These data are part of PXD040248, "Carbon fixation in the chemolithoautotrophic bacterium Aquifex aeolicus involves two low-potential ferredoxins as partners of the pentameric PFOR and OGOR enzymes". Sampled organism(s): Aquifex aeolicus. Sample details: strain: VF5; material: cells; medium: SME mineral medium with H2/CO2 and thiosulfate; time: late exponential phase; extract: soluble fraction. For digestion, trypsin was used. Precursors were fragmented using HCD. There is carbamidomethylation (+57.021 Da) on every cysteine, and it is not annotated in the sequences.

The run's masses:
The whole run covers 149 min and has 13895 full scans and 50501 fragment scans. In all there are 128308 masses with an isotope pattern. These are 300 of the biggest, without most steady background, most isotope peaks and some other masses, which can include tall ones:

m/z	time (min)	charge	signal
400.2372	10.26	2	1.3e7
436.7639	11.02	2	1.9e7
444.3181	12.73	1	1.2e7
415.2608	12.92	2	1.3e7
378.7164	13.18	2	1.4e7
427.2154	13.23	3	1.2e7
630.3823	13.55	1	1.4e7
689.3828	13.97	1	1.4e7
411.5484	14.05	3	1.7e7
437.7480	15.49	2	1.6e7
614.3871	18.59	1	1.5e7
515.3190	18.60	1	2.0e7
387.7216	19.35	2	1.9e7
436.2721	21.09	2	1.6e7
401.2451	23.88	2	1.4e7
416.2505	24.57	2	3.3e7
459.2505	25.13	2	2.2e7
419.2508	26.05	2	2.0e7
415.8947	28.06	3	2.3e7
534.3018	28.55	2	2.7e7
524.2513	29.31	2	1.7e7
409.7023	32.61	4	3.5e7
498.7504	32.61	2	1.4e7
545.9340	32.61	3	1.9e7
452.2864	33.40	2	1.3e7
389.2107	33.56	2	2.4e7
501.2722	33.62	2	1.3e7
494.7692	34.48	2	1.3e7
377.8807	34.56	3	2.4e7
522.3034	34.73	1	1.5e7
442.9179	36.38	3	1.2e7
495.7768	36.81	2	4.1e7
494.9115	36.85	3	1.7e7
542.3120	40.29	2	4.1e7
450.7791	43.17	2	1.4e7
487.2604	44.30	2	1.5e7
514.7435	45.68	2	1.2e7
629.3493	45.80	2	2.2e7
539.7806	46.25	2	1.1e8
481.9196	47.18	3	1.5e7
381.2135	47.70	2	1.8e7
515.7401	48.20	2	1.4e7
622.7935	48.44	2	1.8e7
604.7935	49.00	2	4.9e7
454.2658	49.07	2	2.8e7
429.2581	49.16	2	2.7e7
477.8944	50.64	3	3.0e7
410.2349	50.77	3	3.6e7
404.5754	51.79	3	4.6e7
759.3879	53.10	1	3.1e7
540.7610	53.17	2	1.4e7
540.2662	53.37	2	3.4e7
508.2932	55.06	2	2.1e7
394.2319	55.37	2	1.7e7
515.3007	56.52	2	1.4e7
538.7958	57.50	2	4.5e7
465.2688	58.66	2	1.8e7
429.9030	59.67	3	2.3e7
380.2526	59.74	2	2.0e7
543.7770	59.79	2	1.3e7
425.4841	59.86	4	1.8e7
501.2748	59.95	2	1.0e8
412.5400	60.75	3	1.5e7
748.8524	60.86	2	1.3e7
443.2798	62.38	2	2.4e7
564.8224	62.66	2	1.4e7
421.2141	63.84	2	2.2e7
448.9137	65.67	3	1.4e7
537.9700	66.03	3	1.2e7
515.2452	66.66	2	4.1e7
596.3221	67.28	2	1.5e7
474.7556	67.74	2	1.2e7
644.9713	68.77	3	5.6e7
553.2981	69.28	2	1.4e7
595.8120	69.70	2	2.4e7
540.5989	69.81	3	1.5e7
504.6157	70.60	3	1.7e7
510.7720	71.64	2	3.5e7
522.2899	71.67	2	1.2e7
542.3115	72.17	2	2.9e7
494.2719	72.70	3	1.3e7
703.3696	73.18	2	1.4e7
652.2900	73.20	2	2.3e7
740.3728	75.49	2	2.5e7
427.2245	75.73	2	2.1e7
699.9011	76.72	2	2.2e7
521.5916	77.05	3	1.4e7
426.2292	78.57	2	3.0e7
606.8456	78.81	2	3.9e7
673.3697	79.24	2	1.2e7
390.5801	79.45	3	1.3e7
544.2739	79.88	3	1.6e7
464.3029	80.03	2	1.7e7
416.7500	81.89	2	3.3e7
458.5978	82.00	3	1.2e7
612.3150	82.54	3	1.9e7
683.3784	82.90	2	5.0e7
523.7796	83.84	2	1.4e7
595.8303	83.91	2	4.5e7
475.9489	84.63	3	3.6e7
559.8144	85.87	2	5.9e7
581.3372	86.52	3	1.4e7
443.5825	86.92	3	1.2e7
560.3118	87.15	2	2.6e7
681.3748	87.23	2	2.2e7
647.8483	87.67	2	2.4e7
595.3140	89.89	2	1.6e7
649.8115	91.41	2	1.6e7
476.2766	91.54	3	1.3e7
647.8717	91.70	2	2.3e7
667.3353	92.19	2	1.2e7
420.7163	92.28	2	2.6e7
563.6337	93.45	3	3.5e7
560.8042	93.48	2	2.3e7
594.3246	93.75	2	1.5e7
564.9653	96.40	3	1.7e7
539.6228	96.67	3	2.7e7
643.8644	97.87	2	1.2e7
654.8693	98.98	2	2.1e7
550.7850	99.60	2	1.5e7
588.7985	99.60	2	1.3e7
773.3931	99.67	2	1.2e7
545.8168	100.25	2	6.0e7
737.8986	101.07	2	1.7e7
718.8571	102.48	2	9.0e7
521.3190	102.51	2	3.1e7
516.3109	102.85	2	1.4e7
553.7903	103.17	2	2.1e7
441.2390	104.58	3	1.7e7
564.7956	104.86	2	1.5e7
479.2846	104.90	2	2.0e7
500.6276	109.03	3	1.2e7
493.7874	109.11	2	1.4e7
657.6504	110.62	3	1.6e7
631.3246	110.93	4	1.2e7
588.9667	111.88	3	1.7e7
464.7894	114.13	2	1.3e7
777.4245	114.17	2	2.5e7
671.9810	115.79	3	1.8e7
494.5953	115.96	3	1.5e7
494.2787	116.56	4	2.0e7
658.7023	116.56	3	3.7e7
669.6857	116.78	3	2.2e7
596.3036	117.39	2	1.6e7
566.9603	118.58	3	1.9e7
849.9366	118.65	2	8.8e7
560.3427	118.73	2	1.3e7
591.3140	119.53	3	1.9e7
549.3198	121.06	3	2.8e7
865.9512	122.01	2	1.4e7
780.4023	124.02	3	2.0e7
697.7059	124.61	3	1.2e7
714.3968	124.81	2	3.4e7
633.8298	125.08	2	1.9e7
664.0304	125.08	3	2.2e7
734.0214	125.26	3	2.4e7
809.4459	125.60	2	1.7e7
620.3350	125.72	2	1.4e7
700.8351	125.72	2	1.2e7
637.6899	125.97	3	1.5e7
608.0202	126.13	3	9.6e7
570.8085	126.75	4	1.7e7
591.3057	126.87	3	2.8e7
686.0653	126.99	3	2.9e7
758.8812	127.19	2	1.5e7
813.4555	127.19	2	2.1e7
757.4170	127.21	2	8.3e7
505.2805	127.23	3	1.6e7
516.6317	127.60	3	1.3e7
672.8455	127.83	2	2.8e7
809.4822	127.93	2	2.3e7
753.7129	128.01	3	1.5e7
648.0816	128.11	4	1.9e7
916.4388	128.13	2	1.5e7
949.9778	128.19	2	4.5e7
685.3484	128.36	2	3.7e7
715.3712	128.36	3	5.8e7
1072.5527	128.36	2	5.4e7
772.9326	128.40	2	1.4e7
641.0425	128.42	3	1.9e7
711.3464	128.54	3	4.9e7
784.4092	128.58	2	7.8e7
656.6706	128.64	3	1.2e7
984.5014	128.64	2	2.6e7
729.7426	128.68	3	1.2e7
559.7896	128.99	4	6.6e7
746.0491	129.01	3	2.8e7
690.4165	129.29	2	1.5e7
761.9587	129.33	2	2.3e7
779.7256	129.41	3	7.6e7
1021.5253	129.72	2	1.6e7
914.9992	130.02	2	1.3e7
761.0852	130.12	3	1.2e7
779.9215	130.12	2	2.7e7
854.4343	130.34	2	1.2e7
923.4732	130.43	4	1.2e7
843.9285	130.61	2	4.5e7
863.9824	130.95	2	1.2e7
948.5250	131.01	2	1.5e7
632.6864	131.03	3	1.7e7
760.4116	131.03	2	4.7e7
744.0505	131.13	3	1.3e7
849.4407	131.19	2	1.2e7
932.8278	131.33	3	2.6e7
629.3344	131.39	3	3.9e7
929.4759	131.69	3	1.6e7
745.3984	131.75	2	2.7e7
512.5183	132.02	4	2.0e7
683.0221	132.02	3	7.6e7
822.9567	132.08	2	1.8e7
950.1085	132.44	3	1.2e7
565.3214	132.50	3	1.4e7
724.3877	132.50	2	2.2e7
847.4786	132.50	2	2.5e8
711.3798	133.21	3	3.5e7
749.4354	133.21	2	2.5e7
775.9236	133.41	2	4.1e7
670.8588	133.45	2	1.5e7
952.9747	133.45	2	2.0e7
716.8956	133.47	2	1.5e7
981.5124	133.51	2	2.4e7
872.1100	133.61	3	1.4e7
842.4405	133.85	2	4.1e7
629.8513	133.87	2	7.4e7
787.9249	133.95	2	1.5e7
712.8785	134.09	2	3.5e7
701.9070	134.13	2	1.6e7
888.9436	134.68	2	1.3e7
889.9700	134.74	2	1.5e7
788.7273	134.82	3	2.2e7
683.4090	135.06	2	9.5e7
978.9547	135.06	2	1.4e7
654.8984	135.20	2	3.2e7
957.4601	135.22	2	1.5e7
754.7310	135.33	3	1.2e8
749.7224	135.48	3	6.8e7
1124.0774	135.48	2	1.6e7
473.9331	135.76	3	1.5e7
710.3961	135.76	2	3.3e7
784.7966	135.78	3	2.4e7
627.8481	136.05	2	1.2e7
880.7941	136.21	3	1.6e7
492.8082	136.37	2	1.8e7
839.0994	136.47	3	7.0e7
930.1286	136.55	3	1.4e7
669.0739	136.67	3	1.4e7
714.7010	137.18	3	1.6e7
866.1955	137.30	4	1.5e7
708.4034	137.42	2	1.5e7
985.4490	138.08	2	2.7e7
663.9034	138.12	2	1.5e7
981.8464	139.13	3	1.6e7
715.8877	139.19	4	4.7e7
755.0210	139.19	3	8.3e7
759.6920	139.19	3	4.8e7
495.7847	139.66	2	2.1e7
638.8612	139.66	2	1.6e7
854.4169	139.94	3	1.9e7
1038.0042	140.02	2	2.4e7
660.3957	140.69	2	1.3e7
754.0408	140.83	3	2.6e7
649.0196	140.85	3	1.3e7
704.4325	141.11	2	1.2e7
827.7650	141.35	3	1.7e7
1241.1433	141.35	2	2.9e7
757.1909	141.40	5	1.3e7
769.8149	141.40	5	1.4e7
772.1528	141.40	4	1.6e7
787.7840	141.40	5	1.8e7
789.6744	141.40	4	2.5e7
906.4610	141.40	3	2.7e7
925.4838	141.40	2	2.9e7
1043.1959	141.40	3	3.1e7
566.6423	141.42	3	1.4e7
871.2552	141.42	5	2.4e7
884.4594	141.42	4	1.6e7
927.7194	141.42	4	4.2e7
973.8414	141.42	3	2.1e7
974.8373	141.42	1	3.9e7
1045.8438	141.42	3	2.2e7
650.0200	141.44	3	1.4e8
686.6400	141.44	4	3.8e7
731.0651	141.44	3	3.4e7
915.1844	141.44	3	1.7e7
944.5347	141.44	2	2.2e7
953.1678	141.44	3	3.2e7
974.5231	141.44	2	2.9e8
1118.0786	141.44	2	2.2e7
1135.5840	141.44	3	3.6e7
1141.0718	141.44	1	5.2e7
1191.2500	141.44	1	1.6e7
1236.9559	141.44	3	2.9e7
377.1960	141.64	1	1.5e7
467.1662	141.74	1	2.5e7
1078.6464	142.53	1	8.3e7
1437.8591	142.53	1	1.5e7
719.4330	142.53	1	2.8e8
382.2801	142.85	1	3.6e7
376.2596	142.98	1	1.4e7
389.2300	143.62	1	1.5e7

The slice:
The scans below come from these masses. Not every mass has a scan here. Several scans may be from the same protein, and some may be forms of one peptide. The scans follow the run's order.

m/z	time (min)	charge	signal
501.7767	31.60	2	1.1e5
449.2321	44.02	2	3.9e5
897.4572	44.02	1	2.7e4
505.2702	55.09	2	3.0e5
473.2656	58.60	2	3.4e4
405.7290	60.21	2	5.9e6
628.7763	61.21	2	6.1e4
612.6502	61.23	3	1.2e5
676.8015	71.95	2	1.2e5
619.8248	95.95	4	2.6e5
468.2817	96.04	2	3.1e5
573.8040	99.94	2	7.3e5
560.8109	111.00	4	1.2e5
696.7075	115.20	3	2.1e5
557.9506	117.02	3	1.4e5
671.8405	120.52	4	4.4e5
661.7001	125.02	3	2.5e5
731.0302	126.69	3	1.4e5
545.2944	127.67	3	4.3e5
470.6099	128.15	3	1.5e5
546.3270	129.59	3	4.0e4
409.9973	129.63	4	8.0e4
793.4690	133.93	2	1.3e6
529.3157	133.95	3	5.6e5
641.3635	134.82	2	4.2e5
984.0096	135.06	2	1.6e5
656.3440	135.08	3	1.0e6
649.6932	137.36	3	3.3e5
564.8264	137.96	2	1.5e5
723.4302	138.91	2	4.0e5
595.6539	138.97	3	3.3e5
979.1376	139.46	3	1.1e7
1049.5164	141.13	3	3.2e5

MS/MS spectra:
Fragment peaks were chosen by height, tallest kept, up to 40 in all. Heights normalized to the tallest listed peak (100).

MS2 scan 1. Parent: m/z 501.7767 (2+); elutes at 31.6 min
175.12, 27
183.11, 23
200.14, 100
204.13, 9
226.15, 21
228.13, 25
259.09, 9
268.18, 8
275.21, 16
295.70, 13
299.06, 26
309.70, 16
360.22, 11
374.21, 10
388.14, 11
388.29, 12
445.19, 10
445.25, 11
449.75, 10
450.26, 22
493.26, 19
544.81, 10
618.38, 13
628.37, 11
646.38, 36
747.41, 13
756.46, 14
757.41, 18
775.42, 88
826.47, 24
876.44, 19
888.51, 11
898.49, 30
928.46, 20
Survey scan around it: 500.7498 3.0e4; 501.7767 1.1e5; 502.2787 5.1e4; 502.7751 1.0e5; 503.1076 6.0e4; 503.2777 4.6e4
Peptide matches:
1. NLEEEIKK (99%)
Protein: Transcriptional regulator (NtrC family) (ntrC4, O66551)
Peak identities: 275.21 = y2 | 388.29 = y3 | 646.38 = y5 | 775.42 = y6 | 888.51 = y7 | 228.13 = b2 | 628.37 = y5-H2O | 757.41 = y6-H2O | 200.14 = a2 | 493.26 = precursor-NH3++ | 259.09 = EE internal | 388.14 = EEE internal

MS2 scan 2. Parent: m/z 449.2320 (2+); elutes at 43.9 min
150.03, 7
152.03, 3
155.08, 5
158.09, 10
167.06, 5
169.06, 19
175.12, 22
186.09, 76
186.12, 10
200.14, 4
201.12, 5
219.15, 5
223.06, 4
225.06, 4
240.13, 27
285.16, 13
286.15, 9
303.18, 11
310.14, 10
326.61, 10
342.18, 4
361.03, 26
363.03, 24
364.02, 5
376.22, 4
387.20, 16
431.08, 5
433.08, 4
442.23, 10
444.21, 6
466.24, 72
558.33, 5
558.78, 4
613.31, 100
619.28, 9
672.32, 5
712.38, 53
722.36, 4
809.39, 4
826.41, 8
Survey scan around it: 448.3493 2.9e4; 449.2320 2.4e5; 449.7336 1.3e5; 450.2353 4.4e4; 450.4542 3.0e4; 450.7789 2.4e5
Peptide matches:
1. ANVFYQR (99%)
Protein: Twitching motility protein PilT (pilT, O66950)
Peak identities: 175.12 = y1 | 303.18 = y2 | 466.24 = y3 | 613.31 = y4 | 712.38 = y5 | 826.41 = y6 | 186.09 = b2 | 285.16 = b3 | 286.15 = y2-NH3 | 809.39 = y6-NH3 | 169.06 = b2-NH3 | 158.09 = a2

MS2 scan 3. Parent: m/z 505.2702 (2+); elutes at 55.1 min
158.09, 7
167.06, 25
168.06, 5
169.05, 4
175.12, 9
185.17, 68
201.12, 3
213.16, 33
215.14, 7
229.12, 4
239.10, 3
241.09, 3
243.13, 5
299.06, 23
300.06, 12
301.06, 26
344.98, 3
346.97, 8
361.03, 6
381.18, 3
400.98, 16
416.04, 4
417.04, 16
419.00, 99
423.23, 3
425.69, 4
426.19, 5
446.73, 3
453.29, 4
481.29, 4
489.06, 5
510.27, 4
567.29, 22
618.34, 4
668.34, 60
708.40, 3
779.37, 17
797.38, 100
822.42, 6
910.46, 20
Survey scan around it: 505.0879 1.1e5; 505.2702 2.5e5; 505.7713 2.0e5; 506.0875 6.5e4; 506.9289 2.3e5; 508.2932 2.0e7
Peptide matches:
1. VLETGSFTR (98%)
Protein: Transcriptional regulator (NtrC family) (ntrC4, O66551)
Peak identities: 175.12 = y1 | 423.23 = y3 | 510.27 = y4 | 567.29 = y5 | 668.34 = y6 | 797.38 = y7 | 910.46 = y8 | 213.16 = b2 | 158.09 = y1-NH3 | 779.37 = y7-H2O | 446.73 = y8-H2O++ | 185.17 = a2 | 215.14 = LE-CO internal | 243.13 = LE internal

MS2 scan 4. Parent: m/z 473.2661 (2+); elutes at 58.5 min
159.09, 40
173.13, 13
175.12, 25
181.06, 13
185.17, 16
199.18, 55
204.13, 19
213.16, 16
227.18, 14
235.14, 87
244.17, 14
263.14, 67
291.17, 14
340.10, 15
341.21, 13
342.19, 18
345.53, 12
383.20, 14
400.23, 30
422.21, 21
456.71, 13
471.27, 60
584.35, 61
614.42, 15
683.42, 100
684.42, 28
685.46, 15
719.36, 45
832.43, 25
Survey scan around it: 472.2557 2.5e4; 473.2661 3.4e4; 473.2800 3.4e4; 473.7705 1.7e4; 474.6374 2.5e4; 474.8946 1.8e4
Peptide matches:
1. ILADLESGK (95%)
Protein: Uncharacterized protein aq_493 (aq_493, O66783)
Peak identities: 204.13 = y2 | 291.17 = y3 | 719.36 = y7 | 832.43 = y8 | 227.18 = b2 | 199.18 = a2
Likely co-fragmented peptide: YVVIAPGAR [z=2] - 175.12 = y1 | 263.14 = b2 | 400.23 = y4 | 471.27 = y5 | 584.35 = y6 | 683.42 = y7

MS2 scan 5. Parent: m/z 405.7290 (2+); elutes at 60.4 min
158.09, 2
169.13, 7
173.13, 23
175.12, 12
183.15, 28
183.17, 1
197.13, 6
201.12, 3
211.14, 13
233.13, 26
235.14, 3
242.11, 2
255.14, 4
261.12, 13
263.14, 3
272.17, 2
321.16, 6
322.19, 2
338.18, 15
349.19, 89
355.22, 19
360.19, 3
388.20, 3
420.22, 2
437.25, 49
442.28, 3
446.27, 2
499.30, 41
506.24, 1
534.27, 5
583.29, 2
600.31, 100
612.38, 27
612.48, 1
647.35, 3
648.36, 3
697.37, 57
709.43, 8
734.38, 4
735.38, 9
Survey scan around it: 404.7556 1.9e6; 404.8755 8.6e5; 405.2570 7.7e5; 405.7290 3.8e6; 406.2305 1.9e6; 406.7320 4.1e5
Peptide matches:
1. ISGKSYR (30%)
Protein: Radical SAM protein (ENJ61_02925, A0A7C5Q7R4), if the peptide is right
Peak identities: 175.12 = y1 | 338.18 = y2 | 697.37 = y6 | 349.19 = y6++ | 201.12 = b2 | 158.09 = y1-NH3 | 321.16 = y2-NH3 | 173.13 = a2
Likely co-fragmented peptide: VPLGGIPR [z=2] - 197.13 = b2 | 272.17 = y2 | 442.28 = y4 | 499.30 = y5 | 612.38 = y6 | 709.43 = y7

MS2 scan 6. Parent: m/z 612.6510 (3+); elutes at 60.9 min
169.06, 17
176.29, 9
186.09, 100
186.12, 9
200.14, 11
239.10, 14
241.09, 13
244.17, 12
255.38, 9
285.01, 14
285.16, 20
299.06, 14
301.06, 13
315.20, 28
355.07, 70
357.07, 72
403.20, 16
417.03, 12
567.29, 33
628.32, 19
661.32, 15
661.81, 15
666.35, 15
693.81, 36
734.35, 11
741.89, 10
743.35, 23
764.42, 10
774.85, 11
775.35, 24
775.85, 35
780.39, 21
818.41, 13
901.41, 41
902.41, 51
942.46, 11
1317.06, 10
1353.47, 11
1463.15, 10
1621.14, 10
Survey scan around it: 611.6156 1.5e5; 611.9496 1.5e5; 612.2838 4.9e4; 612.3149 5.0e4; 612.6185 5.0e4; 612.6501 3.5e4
Peptide matches:
1. KAPPQEEIEFVGEHPK picked at isotope +1 (90%)
Protein: Transcriptional regulator (NtrC family) (ntrC4, O66551)
Peak identities: 244.17 = y2 | 567.29 = y5 | 666.35 = y6 | 942.46 = y8 | 818.41 = y14++ | 200.14 = b2 | 780.39 = b7

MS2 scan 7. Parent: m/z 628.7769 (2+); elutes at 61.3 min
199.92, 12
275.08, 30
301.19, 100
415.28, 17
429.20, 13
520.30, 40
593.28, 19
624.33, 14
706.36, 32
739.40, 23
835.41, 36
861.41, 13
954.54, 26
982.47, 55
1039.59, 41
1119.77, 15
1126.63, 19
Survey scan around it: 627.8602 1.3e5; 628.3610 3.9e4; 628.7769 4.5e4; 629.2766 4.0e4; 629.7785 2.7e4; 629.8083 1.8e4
Peptide matches:
1. NCFELSEETK (90%)
Protein: Transcriptional regulator (NtrC family) (ntrC4, O66551)
Peak identities: 593.28 = y5 | 706.36 = y6 | 835.41 = y7 | 982.47 = y8 | 275.08 = b2

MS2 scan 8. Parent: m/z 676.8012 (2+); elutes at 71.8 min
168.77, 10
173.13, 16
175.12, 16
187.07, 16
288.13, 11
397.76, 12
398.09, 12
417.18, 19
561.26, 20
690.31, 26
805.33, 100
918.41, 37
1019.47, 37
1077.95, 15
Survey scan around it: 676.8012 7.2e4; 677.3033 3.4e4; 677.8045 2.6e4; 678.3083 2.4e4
Peptide matches:
1. EGFTLDEEQER (99%)
Protein: Ribosomal RNA small subunit methyltransferase G (rsmG, O67522)
Peak identities: 175.12 = y1 | 561.26 = y4 | 690.31 = y5 | 805.33 = y6 | 918.41 = y7 | 1019.47 = y8 | 187.07 = b2 | 417.18 = b4-H2O

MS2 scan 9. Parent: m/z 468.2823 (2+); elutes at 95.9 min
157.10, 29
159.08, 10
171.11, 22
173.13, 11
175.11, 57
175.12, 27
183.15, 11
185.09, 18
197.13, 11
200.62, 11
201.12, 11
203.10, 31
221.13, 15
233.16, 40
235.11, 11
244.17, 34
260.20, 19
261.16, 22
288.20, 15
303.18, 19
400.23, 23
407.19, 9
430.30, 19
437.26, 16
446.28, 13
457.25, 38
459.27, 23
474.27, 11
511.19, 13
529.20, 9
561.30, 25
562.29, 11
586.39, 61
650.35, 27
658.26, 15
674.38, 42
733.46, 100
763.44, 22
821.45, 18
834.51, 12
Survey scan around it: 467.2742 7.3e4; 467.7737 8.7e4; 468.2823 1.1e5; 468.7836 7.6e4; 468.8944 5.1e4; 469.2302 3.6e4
Peptide matches:
1. TTFGVGLLK (99%)
Protein: Acetyl-coenzyme A carboxylase carboxyl transferase subunit beta (accD, O66754)
Peak identities: 260.20 = y2 | 430.30 = y4 | 586.39 = y6 | 733.46 = y7 | 834.51 = y8 | 203.10 = b2 | 407.19 = b4 | 185.09 = b2-H2O | 175.11 = a2
Likely co-fragmented peptide: EDFHFIGVGPAGR [z=3] - 175.12 = y1 | 303.18 = y3 | 400.23 = y4 | 457.25 = y5 | 529.20 = b4

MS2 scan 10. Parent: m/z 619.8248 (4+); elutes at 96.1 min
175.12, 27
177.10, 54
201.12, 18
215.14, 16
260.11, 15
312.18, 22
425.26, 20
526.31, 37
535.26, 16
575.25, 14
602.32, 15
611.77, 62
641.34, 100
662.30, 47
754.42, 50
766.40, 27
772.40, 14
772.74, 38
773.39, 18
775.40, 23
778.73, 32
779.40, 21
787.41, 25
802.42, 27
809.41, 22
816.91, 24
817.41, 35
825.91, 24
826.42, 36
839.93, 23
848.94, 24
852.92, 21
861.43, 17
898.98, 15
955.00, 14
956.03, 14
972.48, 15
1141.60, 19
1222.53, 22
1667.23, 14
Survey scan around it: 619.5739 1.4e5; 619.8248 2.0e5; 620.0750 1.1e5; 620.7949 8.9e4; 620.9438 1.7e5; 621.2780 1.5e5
Peptide matches:
1. AAETGHLVFGTLHTNTAIDTIHR picked at isotope +1 (99%)
Protein: Twitching motility protein PilT (pilT, O66950)
Peak identities: 175.12 = y1 | 312.18 = y2 | 425.26 = y3 | 526.31 = y4 | 641.34 = y5 | 754.42 = y6 | 1141.60 = y10 | 848.94 = y15++ | 779.40 = b8 | 775.40 = b15++ | 825.91 = b16++ | 861.43 = b17++ | 816.91 = b16-H2O++ | 852.92 = b17-NH3++ | 215.14 = TL internal | 817.41 = b16-H2O++ iso1

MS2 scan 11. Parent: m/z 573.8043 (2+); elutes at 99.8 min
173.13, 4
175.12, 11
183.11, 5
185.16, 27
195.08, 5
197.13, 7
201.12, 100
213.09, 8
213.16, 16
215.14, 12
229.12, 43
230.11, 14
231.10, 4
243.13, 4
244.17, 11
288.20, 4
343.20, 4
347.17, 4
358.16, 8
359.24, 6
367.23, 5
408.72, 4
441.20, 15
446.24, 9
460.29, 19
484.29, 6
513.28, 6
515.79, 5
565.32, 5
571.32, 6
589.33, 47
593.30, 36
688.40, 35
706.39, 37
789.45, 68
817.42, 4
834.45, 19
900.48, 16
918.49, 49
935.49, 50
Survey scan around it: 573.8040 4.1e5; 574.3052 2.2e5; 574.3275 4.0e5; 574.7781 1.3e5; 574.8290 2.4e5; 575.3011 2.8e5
Peptide matches:
1. DLETVETALR (99%)
Protein: Twitching motility protein PilT (pilT, O66950)
Peak identities: 175.12 = y1 | 288.20 = y2 | 359.24 = y3 | 460.29 = y4 | 589.33 = y5 | 688.40 = y6 | 789.45 = y7 | 918.49 = y8 | 229.12 = b2 | 358.16 = b3 | 571.32 = y5-H2O | 900.48 = y8-H2O | 441.20 = b4-H2O | 201.12 = a2 | 213.09 = ET-H2O internal | 215.14 = LE-CO internal | 231.10 = ET internal | 243.13 = LE internal

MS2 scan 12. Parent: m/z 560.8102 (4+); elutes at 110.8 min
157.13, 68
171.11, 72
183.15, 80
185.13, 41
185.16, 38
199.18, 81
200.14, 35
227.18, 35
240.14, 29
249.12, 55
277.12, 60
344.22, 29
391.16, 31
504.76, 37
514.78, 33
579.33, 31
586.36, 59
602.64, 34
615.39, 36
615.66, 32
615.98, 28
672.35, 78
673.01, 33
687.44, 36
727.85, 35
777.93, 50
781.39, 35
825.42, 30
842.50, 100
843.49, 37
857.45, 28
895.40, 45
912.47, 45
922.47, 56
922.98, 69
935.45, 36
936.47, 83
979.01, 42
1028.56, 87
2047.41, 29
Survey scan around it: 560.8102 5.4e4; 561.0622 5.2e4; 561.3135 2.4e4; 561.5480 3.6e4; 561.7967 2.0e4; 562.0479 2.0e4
Peptide matches:
1. AVILCEGEVIKPEDLGLKEK (90%)
Protein: Transcriptional regulator (NtrC family) (ntrC4, O66551)
Peak identities: 687.44 = y6 | 344.22 = y6++ | 1028.56 = y9 | 514.78 = y9++ | 777.93 = y14++ | 922.47 = y16++ | 979.01 = y17++ | 171.11 = b2 | 825.42 = b15-NH3++ | 922.98 = y16++ iso1

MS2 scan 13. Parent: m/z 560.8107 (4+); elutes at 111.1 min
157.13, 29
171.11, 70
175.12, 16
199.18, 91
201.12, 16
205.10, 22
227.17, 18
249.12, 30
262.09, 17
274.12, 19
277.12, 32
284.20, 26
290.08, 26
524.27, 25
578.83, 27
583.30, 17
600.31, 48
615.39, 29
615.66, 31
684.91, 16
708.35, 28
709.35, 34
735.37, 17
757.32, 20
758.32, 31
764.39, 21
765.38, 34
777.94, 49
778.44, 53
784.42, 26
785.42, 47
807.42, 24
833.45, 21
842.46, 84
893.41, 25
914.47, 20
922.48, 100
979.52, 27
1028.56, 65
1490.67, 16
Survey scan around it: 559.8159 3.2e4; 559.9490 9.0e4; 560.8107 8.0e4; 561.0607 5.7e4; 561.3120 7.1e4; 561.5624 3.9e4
The same precursor as scan 12 and at about the same time. Shared peaks include that scan's b2, y9, y14++ and y16++.
Peptide matches:
1. AVILCEGEVIKPEDLGLKEK (90%)
Protein: Transcriptional regulator (NtrC family) (ntrC4, O66551)
Peak identities: 1028.56 = y9 | 578.83 = y10++ | 684.91 = y12++ | 777.94 = y14++ | 842.46 = y15++ | 922.48 = y16++ | 171.11 = b2 | 284.20 = b3 | 914.47 = y8-NH3 | 833.45 = y15-H2O++ | 778.44 = y14++ iso1

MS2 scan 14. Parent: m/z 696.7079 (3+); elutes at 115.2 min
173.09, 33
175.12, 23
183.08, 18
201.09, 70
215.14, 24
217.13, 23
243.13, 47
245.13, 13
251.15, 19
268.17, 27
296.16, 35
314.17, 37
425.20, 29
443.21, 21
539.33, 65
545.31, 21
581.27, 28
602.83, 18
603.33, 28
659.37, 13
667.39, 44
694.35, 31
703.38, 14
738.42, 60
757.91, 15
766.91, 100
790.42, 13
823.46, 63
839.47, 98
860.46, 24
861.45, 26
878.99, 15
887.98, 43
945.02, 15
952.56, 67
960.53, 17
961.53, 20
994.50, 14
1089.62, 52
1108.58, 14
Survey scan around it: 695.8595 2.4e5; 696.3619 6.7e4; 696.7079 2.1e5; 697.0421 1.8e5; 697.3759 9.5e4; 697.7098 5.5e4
Peptide matches:
1. EAIELGASDIHLTAGAPPAVR (99%)
Protein: Twitching motility protein PilT (pilT, O66950)
Peak identities: 175.12 = y1 | 539.33 = y5 | 667.39 = y7 | 738.42 = y8 | 839.47 = y9 | 952.56 = y10 | 1089.62 = y11 | 545.31 = y11++ | 659.37 = y13++ | 766.91 = y16++ | 823.46 = y17++ | 887.98 = y18++ | 201.09 = b2 | 314.17 = b3 | 443.21 = b4 | 757.91 = y16-H2O++ | 183.08 = b2-H2O | 296.16 = b3-H2O | 425.20 = b4-H2O | 173.09 = a2 | 215.14 = LT internal | 243.13 = IE internal | 251.15 = IH internal | 268.17 = PAV internal

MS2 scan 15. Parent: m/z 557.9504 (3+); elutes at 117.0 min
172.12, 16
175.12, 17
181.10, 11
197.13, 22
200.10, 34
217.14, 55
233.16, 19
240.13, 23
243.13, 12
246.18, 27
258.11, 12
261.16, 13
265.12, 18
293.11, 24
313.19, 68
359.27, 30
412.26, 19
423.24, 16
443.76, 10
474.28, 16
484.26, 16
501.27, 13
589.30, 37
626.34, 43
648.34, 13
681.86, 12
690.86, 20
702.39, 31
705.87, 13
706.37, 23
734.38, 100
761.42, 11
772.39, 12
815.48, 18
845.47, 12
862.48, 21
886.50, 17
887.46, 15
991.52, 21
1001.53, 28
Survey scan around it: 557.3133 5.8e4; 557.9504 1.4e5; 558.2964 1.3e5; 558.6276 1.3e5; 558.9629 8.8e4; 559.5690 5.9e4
Peptide matches:
1. GAYEFLEKPFSVER (99%)
Protein: Transcriptional regulator (NtrC family) (ntrC4, O66551)
Peak identities: 175.12 = y1 | 734.38 = y6 | 862.48 = y7 | 991.52 = y8 | 626.34 = y10++ | 690.86 = y11++ | 772.39 = y12++ | 681.86 = y11-H2O++
Likely co-fragmented peptide: MLQEAVDALIDNGKR [z=3] - 474.28 = y4 | 589.30 = y5 | 702.39 = y6 | 815.48 = y7 | 1001.53 = y9

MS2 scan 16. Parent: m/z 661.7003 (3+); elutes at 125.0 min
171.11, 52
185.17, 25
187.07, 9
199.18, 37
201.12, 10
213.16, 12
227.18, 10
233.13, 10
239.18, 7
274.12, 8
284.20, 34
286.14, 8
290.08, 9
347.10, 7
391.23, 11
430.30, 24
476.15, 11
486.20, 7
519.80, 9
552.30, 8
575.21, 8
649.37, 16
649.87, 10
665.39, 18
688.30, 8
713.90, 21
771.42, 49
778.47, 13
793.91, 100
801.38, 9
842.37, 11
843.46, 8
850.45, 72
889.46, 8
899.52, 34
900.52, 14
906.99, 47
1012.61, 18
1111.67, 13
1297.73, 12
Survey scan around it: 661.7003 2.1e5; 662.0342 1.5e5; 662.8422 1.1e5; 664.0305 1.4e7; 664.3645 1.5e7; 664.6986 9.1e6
Relative to scan 12, this peptide measures about 257.13 Da lighter. Recurring here: scan 12's b2. Shifted by that mass, divided by the ion's charge: scan 12's y6 to 430.30 (y4 here), y9 to 771.42 (y7 here), y14++ to 649.37 (y12++ here), y16++ to 793.91 (y14++ here), y17++ to 850.45 (y15++ here).
Peptide matches:
1. AVILCEGEVIKPEDLGLK (99%)
Protein: Transcriptional regulator (NtrC family) (ntrC4, O66551)
Peak identities: 430.30 = y4 | 771.42 = y7 | 899.52 = y8 | 1012.61 = y9 | 1111.67 = y10 | 1297.73 = y12 | 649.37 = y12++ | 713.90 = y13++ | 793.91 = y14++ | 850.45 = y15++ | 906.99 = y16++ | 171.11 = b2 | 284.20 = b3 | 185.17 = VI-CO internal | 187.07 = EG internal | 199.18 = IL-CO internal | 213.16 = VI internal | 227.18 = IL internal | 274.12 = LC internal | 290.08 = CE internal | 347.10 = CEG internal | 476.15 = CEGE internal

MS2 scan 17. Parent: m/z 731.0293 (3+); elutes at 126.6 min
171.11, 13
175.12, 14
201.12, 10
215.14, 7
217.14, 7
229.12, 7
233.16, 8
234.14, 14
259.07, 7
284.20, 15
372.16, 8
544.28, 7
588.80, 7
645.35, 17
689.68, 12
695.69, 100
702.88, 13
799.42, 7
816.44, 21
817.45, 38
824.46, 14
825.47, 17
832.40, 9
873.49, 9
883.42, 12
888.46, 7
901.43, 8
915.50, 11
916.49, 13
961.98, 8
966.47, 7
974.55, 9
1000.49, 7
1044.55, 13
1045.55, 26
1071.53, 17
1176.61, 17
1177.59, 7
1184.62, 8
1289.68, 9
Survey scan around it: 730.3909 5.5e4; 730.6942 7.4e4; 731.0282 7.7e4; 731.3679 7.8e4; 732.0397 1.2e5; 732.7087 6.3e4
Peptide matches: not identified

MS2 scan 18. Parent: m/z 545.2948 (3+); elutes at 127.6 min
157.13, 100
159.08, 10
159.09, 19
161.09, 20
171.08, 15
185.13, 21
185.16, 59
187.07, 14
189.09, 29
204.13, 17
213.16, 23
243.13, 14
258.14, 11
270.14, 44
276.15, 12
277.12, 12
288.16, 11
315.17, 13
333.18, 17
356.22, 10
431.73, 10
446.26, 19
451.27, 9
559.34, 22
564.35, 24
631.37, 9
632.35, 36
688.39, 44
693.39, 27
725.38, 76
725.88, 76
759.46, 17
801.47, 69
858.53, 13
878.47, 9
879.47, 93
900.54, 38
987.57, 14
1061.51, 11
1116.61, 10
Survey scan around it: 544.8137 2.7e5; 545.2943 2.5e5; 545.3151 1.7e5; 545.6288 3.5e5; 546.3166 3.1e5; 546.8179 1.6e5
Peptide matches:
1. ALGEFEEVKEILEK (99%)
Protein: Ribosomal RNA small subunit methyltransferase G (rsmG, O67522)
Peak identities: 276.15 = y2 | 631.37 = y5 | 759.46 = y6 | 858.53 = y7 | 987.57 = y8 | 1116.61 = y9 | 632.35 = y10++ | 725.38 = y12++ | 185.13 = b2 | 258.14 = y2-H2O | 157.13 = a2 | 356.22 = EIL internal | 725.88 = y12++ iso1

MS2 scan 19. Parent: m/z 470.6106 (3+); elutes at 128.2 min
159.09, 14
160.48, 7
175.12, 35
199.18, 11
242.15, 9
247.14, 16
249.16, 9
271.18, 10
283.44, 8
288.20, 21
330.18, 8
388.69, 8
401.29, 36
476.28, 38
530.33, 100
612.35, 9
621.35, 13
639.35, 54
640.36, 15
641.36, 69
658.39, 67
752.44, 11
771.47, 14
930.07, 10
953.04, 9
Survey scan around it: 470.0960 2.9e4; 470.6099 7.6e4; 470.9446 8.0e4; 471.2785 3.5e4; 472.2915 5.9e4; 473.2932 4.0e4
Peptide matches:
1. KFSIYLQELLR (99%)
Protein: Ribosomal RNA small subunit methyltransferase G (rsmG, O67522)
Peak identities: 175.12 = y1 | 288.20 = y2 | 401.29 = y3 | 530.33 = y4 | 658.39 = y5 | 771.47 = y6 | 641.36 = y10++ | 476.28 = b4 | 639.35 = b5 | 752.44 = b6 | 271.18 = y2-NH3 | 621.35 = b5-H2O | 242.15 = LQ internal

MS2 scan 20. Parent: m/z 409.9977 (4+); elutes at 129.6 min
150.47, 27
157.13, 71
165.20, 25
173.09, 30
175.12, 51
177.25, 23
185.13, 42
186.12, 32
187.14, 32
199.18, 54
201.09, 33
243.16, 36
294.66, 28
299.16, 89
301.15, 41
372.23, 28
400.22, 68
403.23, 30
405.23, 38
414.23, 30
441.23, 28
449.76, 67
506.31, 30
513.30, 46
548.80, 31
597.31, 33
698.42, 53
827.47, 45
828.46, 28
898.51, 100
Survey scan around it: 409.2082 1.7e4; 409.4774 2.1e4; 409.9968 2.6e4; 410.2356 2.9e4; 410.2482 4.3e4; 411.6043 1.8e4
Peptide matches:
1. GKDVILLAEYFLKK (99%)
Protein: Transcriptional regulator (NtrC family) (ntrC4, O66551)
Peak identities: 698.42 = y5 | 827.47 = y6 | 414.23 = y6++ | 898.51 = y7 | 449.76 = y7++ | 186.12 = b2 | 301.15 = b3 | 400.22 = b4 | 513.30 = b5 | 405.23 = y6-H2O++ | 372.23 = a4 | 157.13 = LA-CO internal | 173.09 = AE-CO internal | 185.13 = LA internal | 201.09 = AE internal

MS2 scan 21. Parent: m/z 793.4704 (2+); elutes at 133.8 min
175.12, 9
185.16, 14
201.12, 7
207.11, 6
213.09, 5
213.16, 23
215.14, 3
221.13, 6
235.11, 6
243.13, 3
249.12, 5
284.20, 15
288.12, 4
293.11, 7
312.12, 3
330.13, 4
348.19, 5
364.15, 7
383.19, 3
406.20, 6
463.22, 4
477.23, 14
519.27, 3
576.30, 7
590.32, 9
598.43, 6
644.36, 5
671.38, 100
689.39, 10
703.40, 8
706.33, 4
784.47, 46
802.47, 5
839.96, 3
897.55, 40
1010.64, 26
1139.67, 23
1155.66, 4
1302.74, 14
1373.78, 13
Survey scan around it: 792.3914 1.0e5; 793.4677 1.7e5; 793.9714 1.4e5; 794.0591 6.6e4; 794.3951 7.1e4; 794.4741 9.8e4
Peptide matches:
1. VLAYELLIPNTAIR (99%)
Protein: Twitching motility protein PilT (pilT, O66950)
Peak identities: 175.12 = y1 | 671.38 = y6 | 784.47 = y7 | 897.55 = y8 | 1010.64 = y9 | 1139.67 = y10 | 1302.74 = y11 | 1373.78 = y12 | 213.16 = b2 | 284.20 = b3 | 576.30 = b5 | 689.39 = b6 | 802.47 = b7 | 185.16 = a2 | 207.11 = AY-CO internal | 215.14 = EL-CO internal | 235.11 = AY internal | 243.13 = EL internal | 293.11 = YE internal | 348.19 = LAY internal | 364.15 = AYE internal | 406.20 = YEL internal | 477.23 = LAYE internal

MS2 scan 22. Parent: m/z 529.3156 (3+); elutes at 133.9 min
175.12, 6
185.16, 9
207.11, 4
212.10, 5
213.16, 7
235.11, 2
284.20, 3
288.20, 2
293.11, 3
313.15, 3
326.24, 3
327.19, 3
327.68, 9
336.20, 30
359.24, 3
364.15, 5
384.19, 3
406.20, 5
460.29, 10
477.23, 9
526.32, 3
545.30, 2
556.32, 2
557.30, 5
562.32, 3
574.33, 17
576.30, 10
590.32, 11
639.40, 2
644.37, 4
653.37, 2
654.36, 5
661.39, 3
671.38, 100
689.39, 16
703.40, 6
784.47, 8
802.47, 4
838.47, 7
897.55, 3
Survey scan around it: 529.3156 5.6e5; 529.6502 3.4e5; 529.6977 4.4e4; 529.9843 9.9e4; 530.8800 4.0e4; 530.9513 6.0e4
Same neutral mass as scan 21, in a different charge state and at about the same time. Recurring here: scan 21's b3, b5, b6, b7, y1, y6, y7 and y8.
Peptide matches:
1. VLAYELLIPNTAIR (99%)
Protein: Twitching motility protein PilT (pilT, O66950)
Peak identities: 175.12 = y1 | 288.20 = y2 | 359.24 = y3 | 460.29 = y4 | 574.33 = y5 | 671.38 = y6 | 336.20 = y6++ | 784.47 = y7 | 897.55 = y8 | 213.16 = b2 | 284.20 = b3 | 576.30 = b5 | 689.39 = b6 | 802.47 = b7 | 556.32 = y5-H2O | 557.30 = y5-NH3 | 653.37 = y6-H2O | 654.36 = y6-NH3 | 327.19 = y6-H2O++ | 327.68 = y6-NH3++ | 185.16 = a2 | 661.39 = a6 | 207.11 = AY-CO internal | 212.10 = PN internal | 235.11 = AY internal | 293.11 = YE internal | 313.15 = PNT internal | 364.15 = AYE internal | 384.19 = PNTA internal | 406.20 = YEL internal | 477.23 = LAYE internal

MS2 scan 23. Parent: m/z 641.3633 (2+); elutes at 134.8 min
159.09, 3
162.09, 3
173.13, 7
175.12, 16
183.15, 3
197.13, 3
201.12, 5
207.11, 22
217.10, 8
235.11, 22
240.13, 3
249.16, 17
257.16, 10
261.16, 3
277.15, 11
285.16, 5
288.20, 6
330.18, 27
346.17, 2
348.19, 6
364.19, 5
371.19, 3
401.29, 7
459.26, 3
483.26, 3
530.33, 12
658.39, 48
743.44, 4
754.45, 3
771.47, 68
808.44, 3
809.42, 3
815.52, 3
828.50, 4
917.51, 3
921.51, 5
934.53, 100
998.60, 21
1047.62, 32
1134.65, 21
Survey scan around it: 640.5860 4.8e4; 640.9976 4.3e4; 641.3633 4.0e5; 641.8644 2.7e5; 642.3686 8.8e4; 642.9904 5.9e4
Compared with scan 19, the neutral mass is about 128.10 Da lighter. The peaks in common include that scan's y1, y2, y3, y4, y5 and y6. Moved by the same mass: scan 19's b4 to 348.19 (b3 here).
Peptide matches:
1. FSIYLQELLR (99%)
Protein: Ribosomal RNA small subunit methyltransferase G (rsmG, O67522)
Peak identities: 175.12 = y1 | 288.20 = y2 | 401.29 = y3 | 530.33 = y4 | 658.39 = y5 | 771.47 = y6 | 934.53 = y7 | 1047.62 = y8 | 1134.65 = y9 | 235.11 = b2 | 348.19 = b3 | 754.45 = y6-NH3 | 917.51 = y7-NH3 | 459.26 = y7-NH3++ | 217.10 = b2-H2O | 330.18 = b3-H2O | 207.11 = a2 | 173.13 = SI-CO internal | 201.12 = SI internal | 249.16 = IY-CO internal | 277.15 = IY internal | 346.17 = SIY-H2O internal | 364.19 = SIY internal | 371.19 = LQE internal

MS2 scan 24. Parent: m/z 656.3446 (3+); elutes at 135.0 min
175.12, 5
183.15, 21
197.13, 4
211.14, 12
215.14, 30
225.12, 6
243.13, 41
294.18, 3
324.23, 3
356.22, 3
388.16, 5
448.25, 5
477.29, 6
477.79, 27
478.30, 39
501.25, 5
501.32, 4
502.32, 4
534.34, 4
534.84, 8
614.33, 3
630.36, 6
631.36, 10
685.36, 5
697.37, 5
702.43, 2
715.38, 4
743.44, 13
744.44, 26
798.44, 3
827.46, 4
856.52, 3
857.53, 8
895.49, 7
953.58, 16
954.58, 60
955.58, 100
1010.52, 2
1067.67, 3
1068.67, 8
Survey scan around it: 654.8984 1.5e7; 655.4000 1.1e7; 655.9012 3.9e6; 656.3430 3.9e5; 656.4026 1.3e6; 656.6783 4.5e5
Peptide matches:
1. SYHIITIEDPIEYVFK (90%)
Protein: Twitching motility protein PilT (pilT, O66950)
Peak identities: 294.18 = y2 | 197.13 = y3++ | 685.36 = y5 | 798.44 = y6 | 895.49 = y7 | 448.25 = y7++ | 1010.52 = y8 | 388.16 = b3 | 501.25 = b4 | 614.33 = b5 | 715.38 = b6 | 697.37 = b6-H2O
Likely co-fragmented peptide: ELLPILEQVVR [z=2] - 175.12 = y1 | 243.13 = b2 | 356.22 = b3 | 501.32 = y4 | 630.36 = y5 | 743.44 = y6 | 856.52 = y7 | 953.58 = y8

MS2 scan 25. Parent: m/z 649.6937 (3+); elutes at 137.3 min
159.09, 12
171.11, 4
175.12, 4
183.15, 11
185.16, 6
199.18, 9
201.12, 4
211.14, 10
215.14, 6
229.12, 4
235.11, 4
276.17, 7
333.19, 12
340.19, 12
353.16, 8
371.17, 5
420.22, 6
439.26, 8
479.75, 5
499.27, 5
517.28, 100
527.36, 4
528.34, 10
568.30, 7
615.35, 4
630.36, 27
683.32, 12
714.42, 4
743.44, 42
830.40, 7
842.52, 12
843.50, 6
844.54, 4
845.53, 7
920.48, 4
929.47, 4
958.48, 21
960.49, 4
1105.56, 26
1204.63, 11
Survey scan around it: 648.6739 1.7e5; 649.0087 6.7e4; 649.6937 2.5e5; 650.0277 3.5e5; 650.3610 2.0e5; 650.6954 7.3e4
Peptide matches:
1. FKPIEVEDFVIIPSWK (99%)
Protein: Ribosomal protein L11 methyltransferase (prmA, O67870)
Peak identities: 333.19 = y2 | 420.22 = y3 | 517.28 = y4 | 630.36 = y5 | 743.44 = y6 | 842.52 = y7 | 276.17 = b2 | 615.35 = b5 | 714.42 = b6 | 958.48 = b8 | 479.75 = b8++ | 1105.56 = b9 | 1204.63 = b10 | 499.27 = y4-H2O | 183.15 = PI-CO internal | 201.12 = EV-CO internal | 211.14 = PI internal | 229.12 = EV internal | 340.19 = PIE internal | 353.16 = PSW-H2O internal | 371.17 = PSW internal | 439.26 = PIEV internal | 568.30 = PIEVE internal | 683.32 = PIEVED internal | 159.09 = imm(W)

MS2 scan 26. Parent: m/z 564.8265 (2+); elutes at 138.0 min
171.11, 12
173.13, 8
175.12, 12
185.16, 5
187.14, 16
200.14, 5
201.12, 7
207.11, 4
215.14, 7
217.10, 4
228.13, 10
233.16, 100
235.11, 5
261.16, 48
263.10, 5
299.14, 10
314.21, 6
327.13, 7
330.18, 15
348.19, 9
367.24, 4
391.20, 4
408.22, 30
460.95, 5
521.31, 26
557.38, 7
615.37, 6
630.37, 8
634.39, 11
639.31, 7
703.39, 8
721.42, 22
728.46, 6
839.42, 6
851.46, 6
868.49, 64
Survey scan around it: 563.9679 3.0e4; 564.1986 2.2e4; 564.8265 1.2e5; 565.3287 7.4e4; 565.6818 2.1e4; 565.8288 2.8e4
Peptide matches:
1. FIFSILFNK (99%)
Protein: DUF4416 domain-containing protein (aq_408, O66725)
Peak identities: 521.31 = y4 | 634.39 = y5 | 261.16 = b2 | 408.22 = b3 | 721.42 = b6 | 868.49 = b7 | 391.20 = y3-NH3 | 851.46 = y7-NH3 | 233.16 = a2 | 173.13 = SI-CO internal | 201.12 = SI internal | 207.11 = FS-CO internal | 217.10 = FS-H2O internal | 235.11 = FS internal | 314.21 = SIL internal | 330.18 = IFS-H2O internal | 348.19 = IFS internal

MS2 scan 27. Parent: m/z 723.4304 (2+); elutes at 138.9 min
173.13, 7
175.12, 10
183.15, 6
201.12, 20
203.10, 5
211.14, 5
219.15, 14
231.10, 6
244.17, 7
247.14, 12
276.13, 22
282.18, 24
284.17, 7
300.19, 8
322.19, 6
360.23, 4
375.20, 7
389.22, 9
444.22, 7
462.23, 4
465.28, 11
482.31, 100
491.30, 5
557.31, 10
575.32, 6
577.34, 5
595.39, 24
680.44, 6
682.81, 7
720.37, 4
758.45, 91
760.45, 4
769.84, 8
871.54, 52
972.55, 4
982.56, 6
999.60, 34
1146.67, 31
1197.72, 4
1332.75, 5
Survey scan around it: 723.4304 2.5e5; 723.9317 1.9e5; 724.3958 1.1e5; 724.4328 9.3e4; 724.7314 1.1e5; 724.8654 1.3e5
Peptide matches:
1. LSVFQIYLPPLR (99%)
Protein: Transcriptional regulator (NtrC family) (ntrC4, O66551)
Peak identities: 175.12 = y1 | 482.31 = y4 | 595.39 = y5 | 758.45 = y6 | 871.54 = y7 | 999.60 = y8 | 1146.67 = y9 | 201.12 = b2 | 300.19 = b3 | 575.32 = b5 | 465.28 = y4-NH3 | 982.56 = y8-NH3 | 282.18 = b3-H2O | 557.31 = b5-H2O | 173.13 = a2 | 183.15 = LP-CO internal | 211.14 = LP internal | 219.15 = VF-CO internal | 247.14 = VF internal | 276.13 = FQ internal | 375.20 = VFQ internal | 389.22 = FQI internal | 462.23 = SVFQ internal

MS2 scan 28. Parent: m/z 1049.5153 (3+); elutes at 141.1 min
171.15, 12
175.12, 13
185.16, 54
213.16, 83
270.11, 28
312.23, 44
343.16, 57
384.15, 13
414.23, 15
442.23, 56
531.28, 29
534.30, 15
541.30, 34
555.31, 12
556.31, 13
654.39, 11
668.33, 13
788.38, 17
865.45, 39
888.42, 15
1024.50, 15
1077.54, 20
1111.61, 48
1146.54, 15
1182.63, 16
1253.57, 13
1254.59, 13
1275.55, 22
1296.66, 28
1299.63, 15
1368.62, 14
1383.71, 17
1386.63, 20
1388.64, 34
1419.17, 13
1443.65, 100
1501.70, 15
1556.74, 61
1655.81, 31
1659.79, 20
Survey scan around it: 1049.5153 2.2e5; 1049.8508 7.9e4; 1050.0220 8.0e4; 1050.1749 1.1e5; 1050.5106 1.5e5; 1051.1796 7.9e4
Peptide matches:
1. VLVVDDEESITSSLSAILEEEGYHPDTAK (90%)
Protein: Transcriptional regulator (NtrC family) (ntrC4, O66551)
Peak identities: 531.28 = y5 | 668.33 = y6 | 888.42 = y8 | 1275.55 = y11 | 1388.64 = y12 | 1501.70 = y13 | 1659.79 = y15 | 1024.50 = y19++ | 1368.62 = y25++ | 213.16 = b2 | 312.23 = b3 | 1299.63 = b24-H2O++ | 185.16 = a2

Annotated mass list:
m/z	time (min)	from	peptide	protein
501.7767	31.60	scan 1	NLEEEIKK	ntrC4
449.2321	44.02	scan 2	ANVFYQR	pilT
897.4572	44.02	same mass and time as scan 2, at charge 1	ANVFYQR	pilT
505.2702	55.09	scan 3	VLETGSFTR	ntrC4
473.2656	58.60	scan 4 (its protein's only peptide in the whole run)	ILADLESGK	aq_493 (rests on one peptide)
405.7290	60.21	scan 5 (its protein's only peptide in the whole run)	ISGKSYR (only a guess)	Radical SAM protein (A0A7C5Q7R4), if the peptide is right (rests on one peptide)
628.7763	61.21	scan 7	NCFELSEETK	ntrC4
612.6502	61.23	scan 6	KAPPQEEIEFVGEHPK picked at isotope +1	ntrC4
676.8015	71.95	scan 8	EGFTLDEEQER	rsmG
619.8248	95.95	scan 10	AAETGHLVFGTLHTNTAIDTIHR picked at isotope +1	pilT
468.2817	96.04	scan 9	TTFGVGLLK	accD
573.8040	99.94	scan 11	DLETVETALR	pilT
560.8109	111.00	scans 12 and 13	AVILCEGEVIKPEDLGLKEK	ntrC4
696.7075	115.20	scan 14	EAIELGASDIHLTAGAPPAVR	pilT
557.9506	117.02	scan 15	GAYEFLEKPFSVER	ntrC4
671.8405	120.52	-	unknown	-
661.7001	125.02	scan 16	AVILCEGEVIKPEDLGLK	ntrC4
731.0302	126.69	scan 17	unknown	-
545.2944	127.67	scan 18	ALGEFEEVKEILEK	rsmG
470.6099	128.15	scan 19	KFSIYLQELLR	rsmG
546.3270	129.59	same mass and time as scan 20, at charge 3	GKDVILLAEYFLKK	ntrC4
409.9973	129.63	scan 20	GKDVILLAEYFLKK	ntrC4
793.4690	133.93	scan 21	VLAYELLIPNTAIR	pilT
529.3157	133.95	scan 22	VLAYELLIPNTAIR	pilT
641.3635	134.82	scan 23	FSIYLQELLR	rsmG
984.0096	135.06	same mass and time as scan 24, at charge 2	SYHIITIEDPIEYVFK	pilT
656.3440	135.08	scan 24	SYHIITIEDPIEYVFK	pilT
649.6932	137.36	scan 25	FKPIEVEDFVIIPSWK	prmA
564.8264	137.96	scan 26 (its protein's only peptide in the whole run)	FIFSILFNK	DUF4416 domain-containing protein (O66725) (rests on one peptide)
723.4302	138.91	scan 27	LSVFQIYLPPLR	ntrC4
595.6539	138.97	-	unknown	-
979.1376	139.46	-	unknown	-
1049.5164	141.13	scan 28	VLVVDDEESITSSLSAILEEEGYHPDTAK	ntrC4

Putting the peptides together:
- Scans 1, 3, 6, 7, 12, 13, 15, 16, 20, 27 and 28: 10 peptides of Transcriptional regulator (NtrC family) (ntrC4, O66551). These scans cover residues 4-32, 95-108, 123-138, 246-254, 274-281, 292-303, 306-319, 327-336 and 358-377 of its 442 residues.
- Scans 2, 10, 11, 14, 21, 22 and 24: 6 peptides of Twitching motility protein PilT (pilT, O66950). These scans cover residues 21-41, 96-102, 165-180, 220-252 and 290-303 of its 366 residues.
- Scans 8, 18, 19 and 23: 4 peptides of Ribosomal RNA small subunit methyltransferase G (rsmG, O67522). These scans cover residues 9-30 and 141-154 of its 196 residues.